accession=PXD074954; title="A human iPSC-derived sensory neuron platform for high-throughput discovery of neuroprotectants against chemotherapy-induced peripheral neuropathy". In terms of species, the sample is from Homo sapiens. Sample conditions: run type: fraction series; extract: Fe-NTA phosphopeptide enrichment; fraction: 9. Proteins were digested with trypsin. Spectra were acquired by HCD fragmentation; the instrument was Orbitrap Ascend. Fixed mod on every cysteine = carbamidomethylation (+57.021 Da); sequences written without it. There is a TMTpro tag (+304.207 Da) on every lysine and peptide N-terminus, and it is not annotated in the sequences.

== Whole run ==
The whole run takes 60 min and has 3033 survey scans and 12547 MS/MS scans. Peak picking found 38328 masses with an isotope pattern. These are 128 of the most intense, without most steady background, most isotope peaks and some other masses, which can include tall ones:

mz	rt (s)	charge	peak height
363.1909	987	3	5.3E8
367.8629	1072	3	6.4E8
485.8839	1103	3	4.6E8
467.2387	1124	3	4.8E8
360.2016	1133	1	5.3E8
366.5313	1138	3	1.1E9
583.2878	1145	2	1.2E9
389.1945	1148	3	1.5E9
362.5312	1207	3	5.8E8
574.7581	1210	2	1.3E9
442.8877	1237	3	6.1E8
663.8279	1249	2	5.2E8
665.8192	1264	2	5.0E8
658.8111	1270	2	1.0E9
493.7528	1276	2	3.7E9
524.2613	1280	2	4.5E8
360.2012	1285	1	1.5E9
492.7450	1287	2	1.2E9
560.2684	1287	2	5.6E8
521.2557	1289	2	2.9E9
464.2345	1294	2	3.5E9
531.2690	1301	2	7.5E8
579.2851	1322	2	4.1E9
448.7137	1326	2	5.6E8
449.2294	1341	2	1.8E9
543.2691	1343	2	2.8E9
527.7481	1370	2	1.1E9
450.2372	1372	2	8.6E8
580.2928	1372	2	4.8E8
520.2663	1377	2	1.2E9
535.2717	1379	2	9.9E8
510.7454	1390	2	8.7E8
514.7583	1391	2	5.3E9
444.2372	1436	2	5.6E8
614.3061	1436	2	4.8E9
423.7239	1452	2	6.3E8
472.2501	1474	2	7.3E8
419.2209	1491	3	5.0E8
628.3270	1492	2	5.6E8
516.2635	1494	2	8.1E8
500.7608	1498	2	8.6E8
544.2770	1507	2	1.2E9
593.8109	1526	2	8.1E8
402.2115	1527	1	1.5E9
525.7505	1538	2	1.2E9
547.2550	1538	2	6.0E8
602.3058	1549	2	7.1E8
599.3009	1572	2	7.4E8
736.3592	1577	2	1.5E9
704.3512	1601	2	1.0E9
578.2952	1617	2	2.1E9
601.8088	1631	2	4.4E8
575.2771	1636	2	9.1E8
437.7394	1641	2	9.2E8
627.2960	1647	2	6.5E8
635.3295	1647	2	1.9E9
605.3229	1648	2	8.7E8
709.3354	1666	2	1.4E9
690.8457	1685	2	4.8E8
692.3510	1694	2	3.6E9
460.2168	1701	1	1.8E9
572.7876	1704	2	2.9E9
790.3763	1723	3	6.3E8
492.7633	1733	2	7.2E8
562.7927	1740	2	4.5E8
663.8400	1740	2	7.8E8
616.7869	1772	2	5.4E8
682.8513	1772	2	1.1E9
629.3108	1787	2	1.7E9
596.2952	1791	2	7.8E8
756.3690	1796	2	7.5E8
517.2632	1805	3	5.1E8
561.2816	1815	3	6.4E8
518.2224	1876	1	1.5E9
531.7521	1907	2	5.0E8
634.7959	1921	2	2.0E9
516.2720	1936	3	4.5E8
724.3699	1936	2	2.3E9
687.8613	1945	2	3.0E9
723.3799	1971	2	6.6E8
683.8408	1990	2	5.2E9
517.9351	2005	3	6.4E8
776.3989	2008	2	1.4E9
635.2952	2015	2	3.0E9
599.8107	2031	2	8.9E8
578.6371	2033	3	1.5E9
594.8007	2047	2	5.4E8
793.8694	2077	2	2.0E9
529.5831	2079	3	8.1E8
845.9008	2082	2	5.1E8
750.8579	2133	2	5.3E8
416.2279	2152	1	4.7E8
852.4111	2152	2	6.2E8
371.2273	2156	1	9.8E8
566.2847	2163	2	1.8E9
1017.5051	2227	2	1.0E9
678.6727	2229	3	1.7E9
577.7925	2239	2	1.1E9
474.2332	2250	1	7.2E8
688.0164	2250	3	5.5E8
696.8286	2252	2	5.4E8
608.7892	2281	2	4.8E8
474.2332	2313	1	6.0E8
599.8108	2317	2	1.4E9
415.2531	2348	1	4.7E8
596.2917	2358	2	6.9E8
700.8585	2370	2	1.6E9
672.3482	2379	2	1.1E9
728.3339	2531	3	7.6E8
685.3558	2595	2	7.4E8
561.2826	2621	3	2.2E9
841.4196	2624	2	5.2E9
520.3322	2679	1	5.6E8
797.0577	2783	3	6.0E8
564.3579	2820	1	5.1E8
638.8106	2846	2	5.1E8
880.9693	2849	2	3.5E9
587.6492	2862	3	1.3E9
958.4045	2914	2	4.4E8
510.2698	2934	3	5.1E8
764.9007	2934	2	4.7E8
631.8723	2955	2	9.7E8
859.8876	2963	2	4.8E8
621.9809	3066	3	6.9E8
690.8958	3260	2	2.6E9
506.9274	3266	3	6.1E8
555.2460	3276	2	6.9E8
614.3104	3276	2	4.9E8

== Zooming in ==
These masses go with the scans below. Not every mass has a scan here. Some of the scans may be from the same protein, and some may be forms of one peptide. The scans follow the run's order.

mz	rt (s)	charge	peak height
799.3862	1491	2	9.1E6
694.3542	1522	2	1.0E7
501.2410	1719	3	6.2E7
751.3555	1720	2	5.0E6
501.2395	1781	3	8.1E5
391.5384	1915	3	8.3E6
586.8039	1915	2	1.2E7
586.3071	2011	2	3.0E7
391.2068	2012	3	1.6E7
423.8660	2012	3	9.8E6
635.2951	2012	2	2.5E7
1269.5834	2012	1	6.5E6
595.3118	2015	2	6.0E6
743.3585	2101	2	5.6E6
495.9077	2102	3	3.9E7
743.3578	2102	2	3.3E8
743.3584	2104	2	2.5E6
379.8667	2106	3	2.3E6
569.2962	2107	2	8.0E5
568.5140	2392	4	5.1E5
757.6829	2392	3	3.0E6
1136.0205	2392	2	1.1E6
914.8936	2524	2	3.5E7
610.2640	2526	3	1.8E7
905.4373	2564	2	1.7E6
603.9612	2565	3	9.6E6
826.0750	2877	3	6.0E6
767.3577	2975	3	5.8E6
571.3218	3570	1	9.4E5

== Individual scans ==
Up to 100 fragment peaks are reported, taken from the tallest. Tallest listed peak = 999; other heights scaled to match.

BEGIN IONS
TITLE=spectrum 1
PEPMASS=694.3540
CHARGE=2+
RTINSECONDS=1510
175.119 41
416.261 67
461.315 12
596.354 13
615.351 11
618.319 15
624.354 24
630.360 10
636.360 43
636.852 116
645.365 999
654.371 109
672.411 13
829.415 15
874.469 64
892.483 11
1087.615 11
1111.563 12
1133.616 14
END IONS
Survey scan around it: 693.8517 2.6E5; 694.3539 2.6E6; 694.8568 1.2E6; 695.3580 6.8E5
Interpreted peaks:
175.119: y1 +R
416.261: y3 +QL
618.319: y5 +SD
461.315: b1 +R
829.415: y8-H3PO4
672.411: b4-H3PO4
874.469: b6-H3PO4
645.365: precursor-H3PO4++
Best hit: RAAS[+79.9663]SDQLR, probability 95%
Source protein: Tight junction protein 2 (TJP2, Q9UDY2)

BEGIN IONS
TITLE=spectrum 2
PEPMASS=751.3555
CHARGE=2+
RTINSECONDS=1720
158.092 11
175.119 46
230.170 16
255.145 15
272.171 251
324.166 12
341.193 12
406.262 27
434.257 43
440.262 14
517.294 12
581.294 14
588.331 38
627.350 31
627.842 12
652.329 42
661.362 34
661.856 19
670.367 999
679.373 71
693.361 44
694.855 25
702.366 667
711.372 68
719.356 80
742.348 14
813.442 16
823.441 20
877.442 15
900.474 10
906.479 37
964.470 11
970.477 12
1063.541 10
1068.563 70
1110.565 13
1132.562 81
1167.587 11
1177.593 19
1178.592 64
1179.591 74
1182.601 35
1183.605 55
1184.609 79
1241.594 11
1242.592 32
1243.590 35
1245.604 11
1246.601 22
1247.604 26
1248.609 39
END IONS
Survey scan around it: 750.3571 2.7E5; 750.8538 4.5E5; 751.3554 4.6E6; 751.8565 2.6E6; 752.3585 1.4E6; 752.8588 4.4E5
Interpreted peaks:
175.119: y1 +R
272.171: y2 +P
434.257: b1 +E
581.294: b2 +M[+15.9949]
652.329: b3 +A
877.442: b5 +PQ
964.470: b6 +S
1063.541: b7 +V
158.092: y1-NH3
255.145: y2-NH3
341.193: y3-H3PO4
440.262: y4-H3PO4
823.441: y8-H3PO4
970.477: y9-H3PO4
517.294: b2-CH4SO
588.331: b3-CH4SO
813.442: b5-CH4SO
900.474: b6-CH4SO
1132.562: b8-H3PO4
406.262: a1
702.366: precursor-H3PO4++
719.356: precursor-CH4SO++
742.348: precursor-H2O++
Best hit: EM[+15.9949]APQSVS[+79.9663]PR, probability 99%
Source protein: Prospero homeobox protein 1 (PROX1, Q92786)

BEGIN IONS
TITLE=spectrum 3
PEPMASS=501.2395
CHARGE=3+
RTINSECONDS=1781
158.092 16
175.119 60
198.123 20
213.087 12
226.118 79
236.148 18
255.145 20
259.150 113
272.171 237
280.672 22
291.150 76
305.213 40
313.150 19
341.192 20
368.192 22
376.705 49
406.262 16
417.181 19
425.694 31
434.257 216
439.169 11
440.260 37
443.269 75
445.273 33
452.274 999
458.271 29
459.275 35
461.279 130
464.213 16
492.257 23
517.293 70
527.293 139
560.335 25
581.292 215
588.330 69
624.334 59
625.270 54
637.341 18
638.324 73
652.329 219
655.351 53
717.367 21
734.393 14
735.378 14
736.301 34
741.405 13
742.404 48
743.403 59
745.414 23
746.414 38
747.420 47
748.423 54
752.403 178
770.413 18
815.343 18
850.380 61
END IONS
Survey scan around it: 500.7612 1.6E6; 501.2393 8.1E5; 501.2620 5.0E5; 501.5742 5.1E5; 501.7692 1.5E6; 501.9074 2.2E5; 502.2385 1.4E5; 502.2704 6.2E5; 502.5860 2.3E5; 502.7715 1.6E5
Same neutral mass as scan 2, in a different charge state. Shared peaks include that scan's b1, b2, b3, y1 and y2.
Interpreted peaks:
175.119: y1 +R
272.171: y2 +P
439.169: y3 +S[+79.9663]
625.270: y5 +SV
850.380: y7 +PQ
425.694: y7++
434.257: b1 +E
581.292: b2 +M[+15.9949]
652.329: b3 +A
158.092: y1-NH3
255.145: y2-NH3
341.192: y3-H3PO4
440.260: y4-H3PO4
527.293: y5-H3PO4
655.351: y6-H3PO4
736.301: y6-NH3
752.403: y7-H3PO4
376.705: y7-H3PO4++
417.181: y7-NH3++
517.293: b2-CH4SO
588.330: b3-CH4SO
406.262: a1
624.334: a3
198.123: internal PQ-CO
226.118: internal PQ
313.150: internal PQS
305.213: intact tag
Best hit: EM[+15.9949]APQSVS[+79.9663]PR, probability 95%
Source protein: Prospero homeobox protein 1 (PROX1, Q92786)

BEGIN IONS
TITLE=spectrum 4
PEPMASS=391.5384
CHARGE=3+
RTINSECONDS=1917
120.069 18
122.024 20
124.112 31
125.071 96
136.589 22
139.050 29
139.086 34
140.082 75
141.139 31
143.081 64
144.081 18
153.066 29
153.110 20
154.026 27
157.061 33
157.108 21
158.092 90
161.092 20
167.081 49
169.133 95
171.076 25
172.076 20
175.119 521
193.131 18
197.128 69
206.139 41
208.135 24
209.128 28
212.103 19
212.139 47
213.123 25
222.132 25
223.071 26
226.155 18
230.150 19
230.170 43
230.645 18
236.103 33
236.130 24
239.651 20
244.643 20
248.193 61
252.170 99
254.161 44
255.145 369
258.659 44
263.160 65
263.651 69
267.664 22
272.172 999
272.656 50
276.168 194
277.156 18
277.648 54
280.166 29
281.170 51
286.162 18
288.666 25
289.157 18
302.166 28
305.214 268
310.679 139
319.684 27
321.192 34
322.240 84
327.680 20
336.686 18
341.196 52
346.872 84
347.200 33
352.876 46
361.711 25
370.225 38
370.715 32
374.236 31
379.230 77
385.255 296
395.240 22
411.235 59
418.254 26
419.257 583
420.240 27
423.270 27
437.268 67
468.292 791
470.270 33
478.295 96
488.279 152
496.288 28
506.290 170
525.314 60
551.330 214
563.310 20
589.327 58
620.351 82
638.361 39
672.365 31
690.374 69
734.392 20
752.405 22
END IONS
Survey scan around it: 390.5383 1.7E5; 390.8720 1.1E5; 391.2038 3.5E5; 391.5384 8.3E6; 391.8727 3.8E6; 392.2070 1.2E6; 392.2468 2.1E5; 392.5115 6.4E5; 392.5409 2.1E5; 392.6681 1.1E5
Interpreted peaks:
175.119: y1 +R
272.172: y2 +P
136.589: y2++
385.255: y3 +L
193.131: y3++
419.257: b1 +N
506.290: b2 +S
157.108: y1-H2O
158.092: y1-NH3
254.161: y2-H2O
255.145: y2-NH3
468.292: y4-H3PO4
488.279: b2-H2O
589.327: b3-H2O
690.374: b4-H3PO4
478.295: a2
305.214: intact tag
Best hit: NSTT[+79.9663]LPR, probability 95%
Source protein: Vasodilator-stimulated phosphoprotein (VASP, P50552)

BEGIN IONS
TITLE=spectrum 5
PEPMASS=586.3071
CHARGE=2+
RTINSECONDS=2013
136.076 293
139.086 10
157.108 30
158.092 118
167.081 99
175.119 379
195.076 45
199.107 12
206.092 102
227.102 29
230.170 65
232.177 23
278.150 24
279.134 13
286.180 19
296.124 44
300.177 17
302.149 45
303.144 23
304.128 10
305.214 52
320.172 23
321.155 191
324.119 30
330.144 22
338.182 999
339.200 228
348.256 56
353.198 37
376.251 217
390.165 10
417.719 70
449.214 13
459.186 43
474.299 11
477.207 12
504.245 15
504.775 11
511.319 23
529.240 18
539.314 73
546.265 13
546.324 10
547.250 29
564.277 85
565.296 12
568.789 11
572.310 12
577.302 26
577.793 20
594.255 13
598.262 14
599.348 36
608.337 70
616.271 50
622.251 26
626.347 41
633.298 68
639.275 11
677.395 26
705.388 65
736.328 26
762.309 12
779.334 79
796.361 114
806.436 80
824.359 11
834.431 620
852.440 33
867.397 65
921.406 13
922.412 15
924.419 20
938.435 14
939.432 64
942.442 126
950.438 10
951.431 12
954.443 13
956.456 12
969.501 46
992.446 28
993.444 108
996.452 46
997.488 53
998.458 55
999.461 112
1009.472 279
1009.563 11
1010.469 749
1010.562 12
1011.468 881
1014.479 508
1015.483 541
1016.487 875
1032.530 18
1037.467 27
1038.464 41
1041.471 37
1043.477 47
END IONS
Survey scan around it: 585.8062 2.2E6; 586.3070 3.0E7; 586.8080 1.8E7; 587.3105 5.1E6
Interpreted peaks:
175.119: y1 +R
338.182: y2 +Y
564.277: y4 +PE
633.298: y5 +S[-18.0106]
796.361: y6 +Y
376.251: b1 +A
539.314: b2 +Y
608.337: b3 +S[-18.0106]
705.388: b4 +P
834.431: b5 +E
997.488: b6 +Y
157.108: y1-H2O
158.092: y1-NH3
320.172: y2-H2O
321.155: y2-NH3
449.214: y3-H2O
546.265: y4-H2O
547.250: y4-NH3
616.271: y5-NH3
779.334: y6-NH3
348.256: a1
511.319: a2
677.395: a4
806.436: a5
969.501: a6
577.302: precursor-H2O++
577.793: precursor-NH3++
296.124: internal S[-18.0106]PE
330.144: internal YS[-18.0106]P
390.165: internal PEY
459.186: internal YS[-18.0106]PE
136.076: Y immonium
305.214: intact tag
Best hit: AYS[-18.0106]PEYR, probability 85% / none of these, probability 15%
Source protein: Tight junction protein 2 (TJP2, Q9UDY2)

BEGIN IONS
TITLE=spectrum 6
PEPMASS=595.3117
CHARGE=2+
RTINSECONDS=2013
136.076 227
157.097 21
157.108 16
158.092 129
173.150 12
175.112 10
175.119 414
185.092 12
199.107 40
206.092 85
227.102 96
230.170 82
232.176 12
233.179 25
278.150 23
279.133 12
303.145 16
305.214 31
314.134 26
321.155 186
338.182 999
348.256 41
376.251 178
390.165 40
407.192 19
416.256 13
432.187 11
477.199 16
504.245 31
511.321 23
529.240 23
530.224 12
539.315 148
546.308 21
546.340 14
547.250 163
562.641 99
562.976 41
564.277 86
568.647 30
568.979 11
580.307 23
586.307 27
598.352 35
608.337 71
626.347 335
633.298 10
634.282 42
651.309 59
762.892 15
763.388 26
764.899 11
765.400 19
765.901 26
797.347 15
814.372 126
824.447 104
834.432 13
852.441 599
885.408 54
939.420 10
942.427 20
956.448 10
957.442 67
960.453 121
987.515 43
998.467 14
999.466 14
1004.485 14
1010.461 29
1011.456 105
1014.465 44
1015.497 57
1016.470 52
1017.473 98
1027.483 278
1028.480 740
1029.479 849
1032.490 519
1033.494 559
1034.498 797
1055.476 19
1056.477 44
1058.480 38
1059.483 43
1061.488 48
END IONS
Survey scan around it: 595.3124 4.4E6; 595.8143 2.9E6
Against scan 5, this peptide measures about 18.01 Da heavier. The peaks in common include that scan's b1, b2, y1, y2 and y4. Shifted by that mass: scan 5's b3 to 626.347, b5 to 852.441, b6 to 1015.497, y5 to 651.309, y6 to 814.372.
Interpreted peaks:
175.119: y1 +R
338.182: y2 +Y
564.277: y4 +PE
651.309: y5 +S
814.372: y6 +Y
376.251: b1 +A
539.315: b2 +Y
626.347: b3 +S
852.441: b5 +PE
1015.497: b6 +Y
157.108: y1-H2O
158.092: y1-NH3
321.155: y2-NH3
547.250: y4-NH3
633.298: y5-H2O
634.282: y5-NH3
797.347: y6-NH3
608.337: b3-H2O
834.432: b5-H2O
348.256: a1
511.321: a2
598.352: a3
824.447: a5
987.515: a6
586.307: precursor-H2O++
157.097: internal SP-CO
185.092: internal SP
199.107: internal PE-CO
227.102: internal PE
314.134: internal SPE
390.165: internal PEY
477.199: internal YSPE
136.076: Y immonium
305.214: intact tag
Best hit: AYSPEYR, probability 99%
Source protein: Tight junction protein 2 (TJP2, Q9UDY2)

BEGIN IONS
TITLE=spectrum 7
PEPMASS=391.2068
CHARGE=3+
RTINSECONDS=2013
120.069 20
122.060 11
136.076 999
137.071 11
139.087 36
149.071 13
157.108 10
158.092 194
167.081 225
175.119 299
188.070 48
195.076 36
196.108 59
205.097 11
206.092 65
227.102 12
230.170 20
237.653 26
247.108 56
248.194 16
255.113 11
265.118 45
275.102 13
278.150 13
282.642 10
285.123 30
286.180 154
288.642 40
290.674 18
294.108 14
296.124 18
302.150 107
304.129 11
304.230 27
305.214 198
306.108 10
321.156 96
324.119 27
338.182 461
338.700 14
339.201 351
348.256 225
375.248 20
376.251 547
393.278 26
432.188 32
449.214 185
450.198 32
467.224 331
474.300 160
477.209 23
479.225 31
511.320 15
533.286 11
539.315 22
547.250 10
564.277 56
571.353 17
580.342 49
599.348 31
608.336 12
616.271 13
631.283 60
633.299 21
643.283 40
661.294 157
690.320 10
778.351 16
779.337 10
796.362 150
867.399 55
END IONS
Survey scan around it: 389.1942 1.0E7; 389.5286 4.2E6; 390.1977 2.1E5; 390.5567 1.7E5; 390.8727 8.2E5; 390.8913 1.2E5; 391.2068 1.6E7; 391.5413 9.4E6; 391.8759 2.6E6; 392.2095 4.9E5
Same neutral mass as scan 5, at another charge and at about the same time. Shared peaks include scan 5's b1, b2, b3, y1, y2, y4, y5 and y6.
Interpreted peaks:
175.119: y1 +R
338.182: y2 +Y
467.224: y3 +E
564.277: y4 +P
282.642: y4++
633.299: y5 +S[-18.0106]
796.362: y6 +Y
376.251: b1 +A
539.315: b2 +Y
608.336: b3 +S[-18.0106]
157.108: y1-H2O
158.092: y1-NH3
321.156: y2-NH3
449.214: y3-H2O
450.198: y3-NH3
547.250: y4-NH3
616.271: y5-NH3
778.351: y6-H2O
779.337: y6-NH3
348.256: a1
511.320: a2
580.342: a3
139.087: internal S[-18.0106]P-CO
149.071: internal S[-18.0106]P-H2O
167.081: internal S[-18.0106]P
227.102: internal PE
296.124: internal S[-18.0106]PE
136.076: Y immonium
305.214: intact tag
Best hit: AYS[-18.0106]PEYR, probability 90%
Source protein: Tight junction protein 2 (TJP2, Q9UDY2)

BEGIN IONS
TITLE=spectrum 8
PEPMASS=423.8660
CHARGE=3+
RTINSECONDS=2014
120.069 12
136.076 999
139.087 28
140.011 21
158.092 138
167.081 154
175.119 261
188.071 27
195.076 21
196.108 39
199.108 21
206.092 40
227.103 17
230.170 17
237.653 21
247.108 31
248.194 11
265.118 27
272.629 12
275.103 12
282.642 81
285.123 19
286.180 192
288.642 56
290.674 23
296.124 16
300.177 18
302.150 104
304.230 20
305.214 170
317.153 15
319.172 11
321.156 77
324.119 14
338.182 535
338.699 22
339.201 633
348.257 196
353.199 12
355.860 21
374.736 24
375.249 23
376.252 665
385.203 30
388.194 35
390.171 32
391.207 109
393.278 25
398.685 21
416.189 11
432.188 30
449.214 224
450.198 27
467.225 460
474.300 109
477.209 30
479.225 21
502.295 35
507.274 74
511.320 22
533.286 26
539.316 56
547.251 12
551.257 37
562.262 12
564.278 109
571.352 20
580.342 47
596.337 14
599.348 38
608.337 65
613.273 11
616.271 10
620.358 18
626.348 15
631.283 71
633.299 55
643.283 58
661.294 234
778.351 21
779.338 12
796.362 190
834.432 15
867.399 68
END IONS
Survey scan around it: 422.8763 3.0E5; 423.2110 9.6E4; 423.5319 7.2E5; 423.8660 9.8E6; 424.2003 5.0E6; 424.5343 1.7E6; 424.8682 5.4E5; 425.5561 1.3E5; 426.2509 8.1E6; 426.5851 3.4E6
Compared with scan 6, this peptide measures about 79.97 Da heavier. The peaks in common include that scan's b1, b2, y1, y2 and y4.
Interpreted peaks:
175.119: y1 +R
338.182: y2 +Y
467.225: y3 +E
564.278: y4 +P
282.642: y4++
376.252: b1 +A
539.316: b2 +Y
158.092: y1-NH3
321.156: y2-NH3
449.214: y3-H2O
450.198: y3-NH3
547.251: y4-NH3
633.299: y5-H3PO4
317.153: y5-H3PO4++
796.362: y6-H3PO4
398.685: y6-H3PO4++
608.337: b3-H3PO4
834.432: b5-H3PO4
348.257: a1
511.320: a2
391.207: precursor-H3PO4+++
199.108: internal PE-CO
227.103: internal PE
136.076: Y immonium
305.214: intact tag
Best hit: AYS[+79.9663]PEYR, probability 99%
Source protein: Tight junction protein 2 (TJP2, Q9UDY2)

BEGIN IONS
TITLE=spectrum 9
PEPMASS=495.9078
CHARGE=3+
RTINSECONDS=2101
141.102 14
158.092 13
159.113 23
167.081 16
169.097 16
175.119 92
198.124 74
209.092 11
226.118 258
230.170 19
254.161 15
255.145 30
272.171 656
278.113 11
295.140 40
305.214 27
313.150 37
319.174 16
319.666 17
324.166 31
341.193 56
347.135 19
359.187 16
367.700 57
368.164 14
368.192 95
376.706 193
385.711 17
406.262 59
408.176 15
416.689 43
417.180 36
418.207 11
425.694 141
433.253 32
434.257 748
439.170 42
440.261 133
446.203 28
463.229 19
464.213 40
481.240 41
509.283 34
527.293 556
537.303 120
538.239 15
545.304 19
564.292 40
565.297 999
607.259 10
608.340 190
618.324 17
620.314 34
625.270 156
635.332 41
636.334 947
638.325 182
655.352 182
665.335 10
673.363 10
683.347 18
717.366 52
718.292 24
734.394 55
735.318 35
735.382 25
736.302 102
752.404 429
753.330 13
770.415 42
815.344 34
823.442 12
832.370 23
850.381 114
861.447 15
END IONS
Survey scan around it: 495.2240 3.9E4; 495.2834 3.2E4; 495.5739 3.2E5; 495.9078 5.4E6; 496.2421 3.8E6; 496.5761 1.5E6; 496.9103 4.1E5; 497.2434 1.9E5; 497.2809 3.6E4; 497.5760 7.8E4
Compared with scan 2, the neutral mass is about 15.99 Da lighter. Recurring here: that scan's b1, y1 and y2. Moved by the same mass: scan 2's b2 to 565.297, b3 to 636.334, b5 to 861.447.
Interpreted peaks:
175.119: y1 +R
272.171: y2 +P
439.170: y3 +S[+79.9663]
538.239: y4 +V
625.270: y5 +S
753.330: y6 +Q
850.381: y7 +P
425.694: y7++
434.257: b1 +E
565.297: b2 +M
636.334: b3 +A
861.447: b5 +PQ
158.092: y1-NH3
254.161: y2-H2O
255.145: y2-NH3
341.193: y3-H3PO4
440.261: y4-H3PO4
527.293: y5-H3PO4
607.259: y5-H2O
655.352: y6-H3PO4
735.318: y6-H2O
736.302: y6-NH3
368.164: y6-H2O++
752.404: y7-H3PO4
832.370: y7-H2O
376.706: y7-H3PO4++
416.689: y7-H2O++
417.180: y7-NH3++
823.442: y8-H3PO4
618.324: b3-H2O
406.262: a1
537.303: a2
608.340: a3
141.102: internal AP-CO
169.097: internal AP
198.124: internal PQ-CO
226.118: internal PQ
295.140: internal PQS-H2O
313.150: internal PQS
305.214: intact tag
Best hit: EMAPQSVS[+79.9663]PR, probability 99%
Source protein: Prospero homeobox protein 1 (PROX1, Q92786)

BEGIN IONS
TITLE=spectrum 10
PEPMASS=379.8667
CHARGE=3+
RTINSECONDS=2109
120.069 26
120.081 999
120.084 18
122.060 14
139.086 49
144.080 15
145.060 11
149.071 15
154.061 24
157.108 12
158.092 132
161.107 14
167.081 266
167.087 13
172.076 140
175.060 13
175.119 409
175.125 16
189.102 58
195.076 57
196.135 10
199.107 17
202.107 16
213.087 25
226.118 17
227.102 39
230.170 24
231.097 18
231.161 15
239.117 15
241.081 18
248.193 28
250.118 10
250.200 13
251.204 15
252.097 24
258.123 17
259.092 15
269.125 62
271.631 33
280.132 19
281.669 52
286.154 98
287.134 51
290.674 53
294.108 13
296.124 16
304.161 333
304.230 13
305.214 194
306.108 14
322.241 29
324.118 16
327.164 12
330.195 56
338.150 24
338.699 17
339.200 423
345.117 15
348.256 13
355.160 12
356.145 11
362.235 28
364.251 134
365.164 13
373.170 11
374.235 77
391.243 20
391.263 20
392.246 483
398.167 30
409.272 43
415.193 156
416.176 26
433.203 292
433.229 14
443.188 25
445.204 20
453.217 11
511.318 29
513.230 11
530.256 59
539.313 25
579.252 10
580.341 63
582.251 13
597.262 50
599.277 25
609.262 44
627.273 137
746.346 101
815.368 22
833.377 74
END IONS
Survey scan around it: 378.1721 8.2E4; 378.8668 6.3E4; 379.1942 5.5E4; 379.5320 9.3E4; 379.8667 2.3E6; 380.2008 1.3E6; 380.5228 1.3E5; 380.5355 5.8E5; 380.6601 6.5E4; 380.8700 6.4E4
Interpreted peaks:
175.119: y1 +R
304.161: y2 +E
433.203: y3 +E
530.256: y4 +P
599.277: y5 +S[-18.0106]
746.346: y6 +F
392.246: b1 +S
539.313: b2 +F
157.108: y1-H2O
158.092: y1-NH3
287.134: y2-NH3
415.193: y3-H2O
416.176: y3-NH3
513.230: y4-NH3
582.251: y5-NH3
365.164: y6-NH3++
364.251: a1
511.318: a2
580.341: a3
139.086: internal S[-18.0106]P-CO
149.071: internal S[-18.0106]P-H2O
167.081: internal S[-18.0106]P
199.107: internal PE-CO
227.102: internal PE
231.097: internal EE-CO
241.081: internal EE-H2O
259.092: internal EE
296.124: internal S[-18.0106]PE
356.145: internal PEE
120.081: F immonium
305.214: intact tag
Best hit: SFS[-18.0106]PEER, probability 90%
Source protein: Tight junction protein 2 (TJP2, Q9UDY2)

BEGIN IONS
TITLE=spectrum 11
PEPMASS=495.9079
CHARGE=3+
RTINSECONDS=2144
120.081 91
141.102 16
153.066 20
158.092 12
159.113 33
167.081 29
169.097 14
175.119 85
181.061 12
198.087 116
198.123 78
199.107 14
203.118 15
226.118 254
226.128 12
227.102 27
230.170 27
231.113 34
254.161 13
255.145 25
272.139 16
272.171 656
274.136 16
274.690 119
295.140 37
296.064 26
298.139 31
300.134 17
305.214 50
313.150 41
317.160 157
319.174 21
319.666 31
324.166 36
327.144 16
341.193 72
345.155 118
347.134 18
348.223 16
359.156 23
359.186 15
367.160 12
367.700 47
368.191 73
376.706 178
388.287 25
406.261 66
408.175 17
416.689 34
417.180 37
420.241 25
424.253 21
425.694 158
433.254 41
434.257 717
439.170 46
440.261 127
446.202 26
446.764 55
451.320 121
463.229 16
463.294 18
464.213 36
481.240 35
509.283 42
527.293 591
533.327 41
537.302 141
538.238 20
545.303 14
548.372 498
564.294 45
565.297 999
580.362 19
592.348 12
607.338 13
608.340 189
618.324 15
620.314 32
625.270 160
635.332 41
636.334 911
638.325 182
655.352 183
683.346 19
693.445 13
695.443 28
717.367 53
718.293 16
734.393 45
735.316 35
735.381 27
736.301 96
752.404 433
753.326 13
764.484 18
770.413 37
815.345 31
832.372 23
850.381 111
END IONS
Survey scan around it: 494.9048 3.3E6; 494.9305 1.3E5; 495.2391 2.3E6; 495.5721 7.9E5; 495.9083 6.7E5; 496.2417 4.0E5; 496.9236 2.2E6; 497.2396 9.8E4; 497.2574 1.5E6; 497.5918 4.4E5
Same precursor as scan 9. Recurring here: scan 9's y1, y2, y3, y4, y5, y6, y7 and y7++.
Interpreted peaks:
175.119: y1 +R
272.171: y2 +P
439.170: y3 +S[+79.9663]
538.238: y4 +V
625.270: y5 +S
753.326: y6 +Q
850.381: y7 +P
425.694: y7++
434.257: b1 +E
565.297: b2 +M
636.334: b3 +A
158.092: y1-NH3
254.161: y2-H2O
255.145: y2-NH3
341.193: y3-H3PO4
440.261: y4-H3PO4
527.293: y5-H3PO4
655.352: y6-H3PO4
735.316: y6-H2O
736.301: y6-NH3
752.404: y7-H3PO4
832.372: y7-H2O
376.706: y7-H3PO4++
416.689: y7-H2O++
417.180: y7-NH3++
618.324: b3-H2O
406.261: a1
537.302: a2
608.340: a3
141.102: internal AP-CO
169.097: internal AP
198.123: internal PQ-CO
226.118: internal PQ
295.140: internal PQS-H2O
313.150: internal PQS
305.214: intact tag
Best hit: EMAPQSVS[+79.9663]PR, probability 99%
Source protein: Prospero homeobox protein 1 (PROX1, Q92786)

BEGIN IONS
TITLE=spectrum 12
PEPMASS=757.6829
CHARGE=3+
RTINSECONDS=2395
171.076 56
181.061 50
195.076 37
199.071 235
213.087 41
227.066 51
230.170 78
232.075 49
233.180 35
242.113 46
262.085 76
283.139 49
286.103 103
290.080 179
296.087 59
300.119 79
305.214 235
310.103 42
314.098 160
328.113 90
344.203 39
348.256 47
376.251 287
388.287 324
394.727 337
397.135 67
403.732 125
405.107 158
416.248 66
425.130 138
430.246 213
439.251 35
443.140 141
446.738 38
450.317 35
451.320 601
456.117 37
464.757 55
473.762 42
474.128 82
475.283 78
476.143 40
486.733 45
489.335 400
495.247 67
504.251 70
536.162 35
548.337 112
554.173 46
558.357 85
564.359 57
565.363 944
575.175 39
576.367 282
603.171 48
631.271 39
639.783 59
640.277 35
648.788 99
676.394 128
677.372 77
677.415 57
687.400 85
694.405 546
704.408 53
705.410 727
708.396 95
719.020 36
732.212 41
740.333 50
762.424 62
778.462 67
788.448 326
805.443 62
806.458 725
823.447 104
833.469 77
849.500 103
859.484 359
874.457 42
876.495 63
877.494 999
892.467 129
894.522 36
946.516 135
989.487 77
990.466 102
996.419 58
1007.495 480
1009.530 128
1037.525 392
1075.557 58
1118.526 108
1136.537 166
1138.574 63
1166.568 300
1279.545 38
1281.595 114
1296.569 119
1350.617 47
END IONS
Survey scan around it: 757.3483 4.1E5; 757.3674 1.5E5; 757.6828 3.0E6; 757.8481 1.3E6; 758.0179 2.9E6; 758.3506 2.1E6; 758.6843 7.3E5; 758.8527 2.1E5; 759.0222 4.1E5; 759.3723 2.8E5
Interpreted peaks:
451.320: y1 +K
565.363: y2 +N
694.405: y3 +E
823.447: y4 +E
376.251: b1 +A
489.335: b2 +L
576.367: b3 +S
705.410: b4 +E
806.458: b5 +T
877.494: b6 +A
1037.525: b7 +C
1166.568: b8 +E
1281.595: b9 +D
548.337: y2-NH3
676.394: y3-H2O
805.443: y4-H2O
892.467: y5-H3PO4
446.738: y5-H3PO4++
1007.495: y6-H3PO4
504.251: y6-H3PO4++
1136.537: y7-H3PO4
1296.569: y8-H3PO4
648.788: y8-H3PO4++
558.357: b3-H2O
687.400: b4-H2O
788.448: b5-H2O
859.484: b6-H2O
1350.617: b10-H3PO4
348.256: a1
677.415: a4
778.462: a5
849.500: a6
1009.530: a7
1138.574: a8
232.075: internal AC
262.085: internal CE-CO
290.080: internal CE
405.107: internal CED
476.143: internal ACED
305.214: intact tag
Best hit: ALSETACEDS[+79.9663]EENK, probability 99%
Source protein: Volume-regulated anion channel subunit LRRC8D (LRRC8D, Q7L1W4)

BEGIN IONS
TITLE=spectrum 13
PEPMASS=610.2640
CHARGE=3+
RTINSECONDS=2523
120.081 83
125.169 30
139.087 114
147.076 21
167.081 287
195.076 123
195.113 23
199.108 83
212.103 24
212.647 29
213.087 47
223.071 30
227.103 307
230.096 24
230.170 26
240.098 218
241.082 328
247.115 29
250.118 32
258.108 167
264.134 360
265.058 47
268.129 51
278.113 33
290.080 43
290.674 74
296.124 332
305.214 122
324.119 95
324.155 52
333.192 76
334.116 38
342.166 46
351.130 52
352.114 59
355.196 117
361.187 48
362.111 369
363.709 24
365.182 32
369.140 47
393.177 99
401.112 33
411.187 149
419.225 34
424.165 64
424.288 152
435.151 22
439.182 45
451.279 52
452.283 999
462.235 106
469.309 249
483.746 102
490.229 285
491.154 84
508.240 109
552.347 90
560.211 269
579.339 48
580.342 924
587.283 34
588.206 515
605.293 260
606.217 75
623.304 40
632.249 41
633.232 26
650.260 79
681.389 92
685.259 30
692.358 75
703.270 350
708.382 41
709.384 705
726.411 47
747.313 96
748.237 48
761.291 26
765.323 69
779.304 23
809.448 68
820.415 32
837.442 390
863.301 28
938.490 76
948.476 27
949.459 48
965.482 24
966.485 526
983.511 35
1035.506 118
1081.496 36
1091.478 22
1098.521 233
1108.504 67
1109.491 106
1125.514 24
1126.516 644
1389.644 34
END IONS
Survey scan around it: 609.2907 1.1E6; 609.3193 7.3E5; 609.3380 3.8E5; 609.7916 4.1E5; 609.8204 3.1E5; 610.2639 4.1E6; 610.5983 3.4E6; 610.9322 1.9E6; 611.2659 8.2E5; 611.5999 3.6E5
Interpreted peaks:
342.166: y3 +PEP
606.217: y5 +PS[+79.9663]
703.270: y6 +P
863.301: y7 +C
452.283: b1 +F
580.342: b2 +Q
709.384: b3 +E
837.442: b4 +Q
966.485: b5 +E
1126.516: b6 +C
227.103: y2-H2O
324.155: y3-H2O
411.187: y4-H3PO4
491.154: y4-H2O
508.240: y5-H3PO4
588.206: y5-H2O
605.293: y6-H3PO4
685.259: y6-H2O
765.323: y7-H3PO4
692.358: b3-NH3
820.415: b4-NH3
948.476: b5-H2O
949.459: b5-NH3
1108.504: b6-H2O
1109.491: b6-NH3
1389.644: b9-H3PO4
424.288: a1
552.347: a2
681.389: a3
809.448: a4
938.490: a5
1098.521: a6
195.113: internal PP
240.098: internal QE-H2O
258.108: internal QE
265.058: internal PS[+79.9663]
290.080: internal EC
362.111: internal PPS[+79.9663]
120.081: F immonium
305.214: intact tag
Best hit: FQEQECPPS[+79.9663]PEP, probability 99%
Source protein: Ras-related protein R-Ras2 (RRAS2, P62070)

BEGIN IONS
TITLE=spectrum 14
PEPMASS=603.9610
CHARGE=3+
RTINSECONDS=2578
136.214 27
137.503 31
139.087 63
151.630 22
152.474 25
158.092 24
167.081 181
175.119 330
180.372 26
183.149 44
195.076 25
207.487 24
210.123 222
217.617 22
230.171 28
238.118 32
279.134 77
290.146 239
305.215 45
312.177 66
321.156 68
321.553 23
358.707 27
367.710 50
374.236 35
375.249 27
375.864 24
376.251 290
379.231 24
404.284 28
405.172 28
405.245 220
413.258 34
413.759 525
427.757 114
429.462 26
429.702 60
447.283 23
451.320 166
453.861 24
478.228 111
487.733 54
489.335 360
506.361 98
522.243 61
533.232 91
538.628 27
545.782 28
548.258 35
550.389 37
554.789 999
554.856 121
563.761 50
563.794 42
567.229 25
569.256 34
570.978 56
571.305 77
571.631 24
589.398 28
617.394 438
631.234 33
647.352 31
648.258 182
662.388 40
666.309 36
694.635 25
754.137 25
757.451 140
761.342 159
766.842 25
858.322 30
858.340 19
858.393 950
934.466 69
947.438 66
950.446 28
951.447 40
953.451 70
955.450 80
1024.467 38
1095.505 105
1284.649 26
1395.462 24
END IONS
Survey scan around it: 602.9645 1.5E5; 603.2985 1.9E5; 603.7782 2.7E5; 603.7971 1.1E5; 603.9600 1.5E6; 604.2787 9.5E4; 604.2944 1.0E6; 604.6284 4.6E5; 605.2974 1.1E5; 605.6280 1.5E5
Interpreted peaks:
175.119: y1 +R
290.146: y2 +D
405.172: y3 +D
533.232: y4 +Q
648.258: y5 +D
761.342: y6 +L
858.393: y7 +P
429.702: y7++
955.450: y8 +P
478.228: y8++
376.251: b1 +A
489.335: b2 +L
617.394: b3 +Q
158.092: y1-NH3
631.234: y5-NH3
1024.467: y9-H3PO4
1095.505: y10-H3PO4
548.258: y10-H3PO4++
757.451: b5-H3PO4
934.466: b6-H2O
589.398: a3
571.305: precursor-H3PO4+++
569.256: internal PLDQD
666.309: internal PPLDQD
305.215: intact tag
Best hit: ALQAS[+79.9663]PPLDQDDR, probability 99%
Source protein: Tight junction protein 2 (TJP2, Q9UDY2)

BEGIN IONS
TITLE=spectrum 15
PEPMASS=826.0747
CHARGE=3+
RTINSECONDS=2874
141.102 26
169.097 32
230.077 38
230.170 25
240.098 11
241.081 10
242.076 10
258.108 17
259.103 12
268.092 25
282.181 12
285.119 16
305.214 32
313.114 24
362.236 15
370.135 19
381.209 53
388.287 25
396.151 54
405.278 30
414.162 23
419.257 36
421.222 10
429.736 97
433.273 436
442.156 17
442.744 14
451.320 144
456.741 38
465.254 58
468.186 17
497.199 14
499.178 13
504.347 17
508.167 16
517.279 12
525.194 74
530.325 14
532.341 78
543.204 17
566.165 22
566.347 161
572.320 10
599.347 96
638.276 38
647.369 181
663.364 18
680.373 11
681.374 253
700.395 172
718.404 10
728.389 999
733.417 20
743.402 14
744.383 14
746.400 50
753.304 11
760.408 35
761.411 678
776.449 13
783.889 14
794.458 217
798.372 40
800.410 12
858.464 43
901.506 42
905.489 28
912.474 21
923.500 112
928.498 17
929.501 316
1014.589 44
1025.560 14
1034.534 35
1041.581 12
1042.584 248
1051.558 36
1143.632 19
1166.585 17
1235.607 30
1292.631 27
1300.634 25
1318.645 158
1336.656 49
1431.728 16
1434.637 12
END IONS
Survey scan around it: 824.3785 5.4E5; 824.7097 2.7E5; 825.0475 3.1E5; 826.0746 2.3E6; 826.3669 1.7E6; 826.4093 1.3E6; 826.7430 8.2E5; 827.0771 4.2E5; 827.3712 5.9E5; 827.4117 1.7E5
Interpreted peaks:
451.320: y1 +K
566.347: y2 +D
681.374: y3 +D
794.458: y4 +L
923.500: y5 +E
1051.558: y6 +Q
1166.585: y7 +D
1434.637: y9 +TS[+79.9663]
362.236: b1 +G
419.257: b2 +G
532.341: b3 +I
647.369: b4 +D
761.411: b5 +N
858.464: b6 +P
929.501: b7 +A
1042.584: b8 +I
1143.632: b9 +T
663.364: y3-H2O
776.449: y4-H2O
905.489: y5-H2O
1034.534: y6-NH3
517.279: y6-H2O++
1235.607: y8-H3PO4
1336.656: y9-H3PO4
743.402: b5-H2O
744.383: b5-NH3
912.474: b7-NH3
1025.560: b8-NH3
1292.631: b10-H2O
504.347: a3
733.417: a5
901.506: a7
1014.589: a8
141.102: internal PA-CO
169.097: internal PA
230.077: internal DN
240.098: internal QE-H2O
258.108: internal QE
282.181: internal PAI
305.214: intact tag
Best hit: GGIDNPAITS[+79.9663]DQELDDK, probability 99%
Source protein: Rho GTPase-activating protein 5 (ARHGAP5, Q13017)

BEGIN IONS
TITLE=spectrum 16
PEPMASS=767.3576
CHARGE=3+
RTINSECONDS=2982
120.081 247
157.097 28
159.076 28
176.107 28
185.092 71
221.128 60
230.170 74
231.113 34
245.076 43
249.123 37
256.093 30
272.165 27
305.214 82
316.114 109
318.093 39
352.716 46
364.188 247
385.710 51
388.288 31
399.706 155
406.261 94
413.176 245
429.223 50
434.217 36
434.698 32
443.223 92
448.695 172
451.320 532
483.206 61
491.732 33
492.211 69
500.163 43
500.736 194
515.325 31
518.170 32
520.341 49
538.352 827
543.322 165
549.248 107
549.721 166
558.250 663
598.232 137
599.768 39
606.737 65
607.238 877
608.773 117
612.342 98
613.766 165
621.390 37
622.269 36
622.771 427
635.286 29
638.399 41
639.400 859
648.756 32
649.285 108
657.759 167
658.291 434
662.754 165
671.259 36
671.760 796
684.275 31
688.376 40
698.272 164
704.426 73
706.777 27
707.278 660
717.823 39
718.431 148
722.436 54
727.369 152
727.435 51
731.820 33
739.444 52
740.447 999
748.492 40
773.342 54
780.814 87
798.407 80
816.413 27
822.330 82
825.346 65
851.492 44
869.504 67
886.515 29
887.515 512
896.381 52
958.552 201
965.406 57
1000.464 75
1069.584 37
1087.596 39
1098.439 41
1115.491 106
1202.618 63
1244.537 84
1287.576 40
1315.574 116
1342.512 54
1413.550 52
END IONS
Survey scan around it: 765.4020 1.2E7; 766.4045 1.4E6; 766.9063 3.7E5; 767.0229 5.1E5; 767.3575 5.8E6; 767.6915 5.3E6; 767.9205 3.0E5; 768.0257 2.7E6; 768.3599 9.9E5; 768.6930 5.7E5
Interpreted peaks:
451.320: y1 +K
538.352: y2 +S
639.400: y3 +T
740.447: y4 +T
887.515: y5 +F
958.552: y6 +A
1087.596: y7 +E
1202.618: y8 +D
406.261: b1 +T
543.322: b2 +H
272.165: b2++
825.346: b4 +S[+79.9663]D
413.176: b4++
896.381: b5 +A
448.695: b5++
492.211: b6++ +S
1098.439: b7 +D
549.721: b7++
607.238: b8++ +D
1342.512: b9 +E
671.760: b9++
1413.550: b10 +A
707.278: b10++
780.814: b11++ +F
520.341: y2-H2O
621.390: y3-H2O
722.436: y4-H2O
869.504: y5-H2O
1069.584: y7-H2O
612.342: b3-H3PO4
727.369: b4-H3PO4
364.188: b4-H3PO4++
798.407: b5-H3PO4
399.706: b5-H3PO4++
965.406: b6-H2O
443.223: b6-H3PO4++
483.206: b6-H2O++
1000.464: b7-H3PO4
500.736: b7-H3PO4++
1115.491: b8-H3PO4
558.250: b8-H3PO4++
598.232: b8-H2O++
1244.537: b9-H3PO4
622.771: b9-H3PO4++
662.754: b9-H2O++
1315.574: b10-H3PO4
658.291: b10-H3PO4++
698.272: b10-H2O++
731.820: b11-H3PO4++
822.330: b12-H2O++
515.325: a2
159.076: internal AS
221.128: internal FT-CO
231.113: internal FT-H2O
245.076: internal DE
249.123: internal FT
316.114: internal DEA
318.093: internal SDD
120.081: F immonium
305.214: intact tag
Best hit: THS[+79.9663]DASDDEAFTTSK, probability 99%
Source protein: Rho GTPase-activating protein 5 (ARHGAP5, Q13017)

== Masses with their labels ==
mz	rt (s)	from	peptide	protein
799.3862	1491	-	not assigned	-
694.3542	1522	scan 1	RAAS[+79.9663]SDQLR	TJP2
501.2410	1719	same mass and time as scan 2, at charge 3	EM[+15.9949]APQSVS[+79.9663]PR	PROX1
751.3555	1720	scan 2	EM[+15.9949]APQSVS[+79.9663]PR	PROX1
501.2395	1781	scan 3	EM[+15.9949]APQSVS[+79.9663]PR	PROX1
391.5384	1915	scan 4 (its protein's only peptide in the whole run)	NSTT[+79.9663]LPR	VASP (rests on one peptide)
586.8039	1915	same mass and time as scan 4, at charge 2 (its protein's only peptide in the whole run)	NSTT[+79.9663]LPR	VASP (rests on one peptide)
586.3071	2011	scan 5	AYS[-18.0106]PEYR	TJP2
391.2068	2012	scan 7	AYS[-18.0106]PEYR	TJP2
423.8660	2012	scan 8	AYS[+79.9663]PEYR	TJP2
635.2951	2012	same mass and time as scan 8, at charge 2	AYS[+79.9663]PEYR	TJP2
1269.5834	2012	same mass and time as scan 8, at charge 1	AYS[+79.9663]PEYR	TJP2
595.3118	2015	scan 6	AYSPEYR	TJP2
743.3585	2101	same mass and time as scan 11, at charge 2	EMAPQSVS[+79.9663]PR	PROX1
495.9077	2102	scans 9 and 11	EMAPQSVS[+79.9663]PR	PROX1
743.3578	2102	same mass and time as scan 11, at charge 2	EMAPQSVS[+79.9663]PR	PROX1
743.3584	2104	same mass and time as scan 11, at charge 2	EMAPQSVS[+79.9663]PR	PROX1
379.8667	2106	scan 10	SFS[-18.0106]PEER	TJP2
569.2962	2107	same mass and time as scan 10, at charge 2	SFS[-18.0106]PEER	TJP2
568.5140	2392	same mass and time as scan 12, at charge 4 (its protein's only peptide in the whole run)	ALSETACEDS[+79.9663]EENK	LRRC8D (rests on one peptide)
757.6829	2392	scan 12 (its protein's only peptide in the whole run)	ALSETACEDS[+79.9663]EENK	LRRC8D (rests on one peptide)
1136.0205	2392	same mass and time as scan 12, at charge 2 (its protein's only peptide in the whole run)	ALSETACEDS[+79.9663]EENK	LRRC8D (rests on one peptide)
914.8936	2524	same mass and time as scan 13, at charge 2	FQEQECPPS[+79.9663]PEP	RRAS2
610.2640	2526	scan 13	FQEQECPPS[+79.9663]PEP	RRAS2
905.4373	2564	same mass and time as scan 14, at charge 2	ALQAS[+79.9663]PPLDQDDR	TJP2
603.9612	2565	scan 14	ALQAS[+79.9663]PPLDQDDR	TJP2
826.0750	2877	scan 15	GGIDNPAITS[+79.9663]DQELDDK	ARHGAP5
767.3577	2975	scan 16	THS[+79.9663]DASDDEAFTTSK	ARHGAP5
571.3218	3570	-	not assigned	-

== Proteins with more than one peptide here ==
- Scans 1, 5, 6, 7, 8, 10 and 14: 4 peptides of Tight junction protein 2 (TJP2, Q9UDY2). These scans cover residues 126-138, 264-270, 413-419 and 975-983 of its 1190 residues.
- Scans 15 and 16: 2 peptides of Rho GTPase-activating protein 5 (ARHGAP5, Q13017). These scans cover residues 1171-1185 and 1209-1225 of its 1502 residues.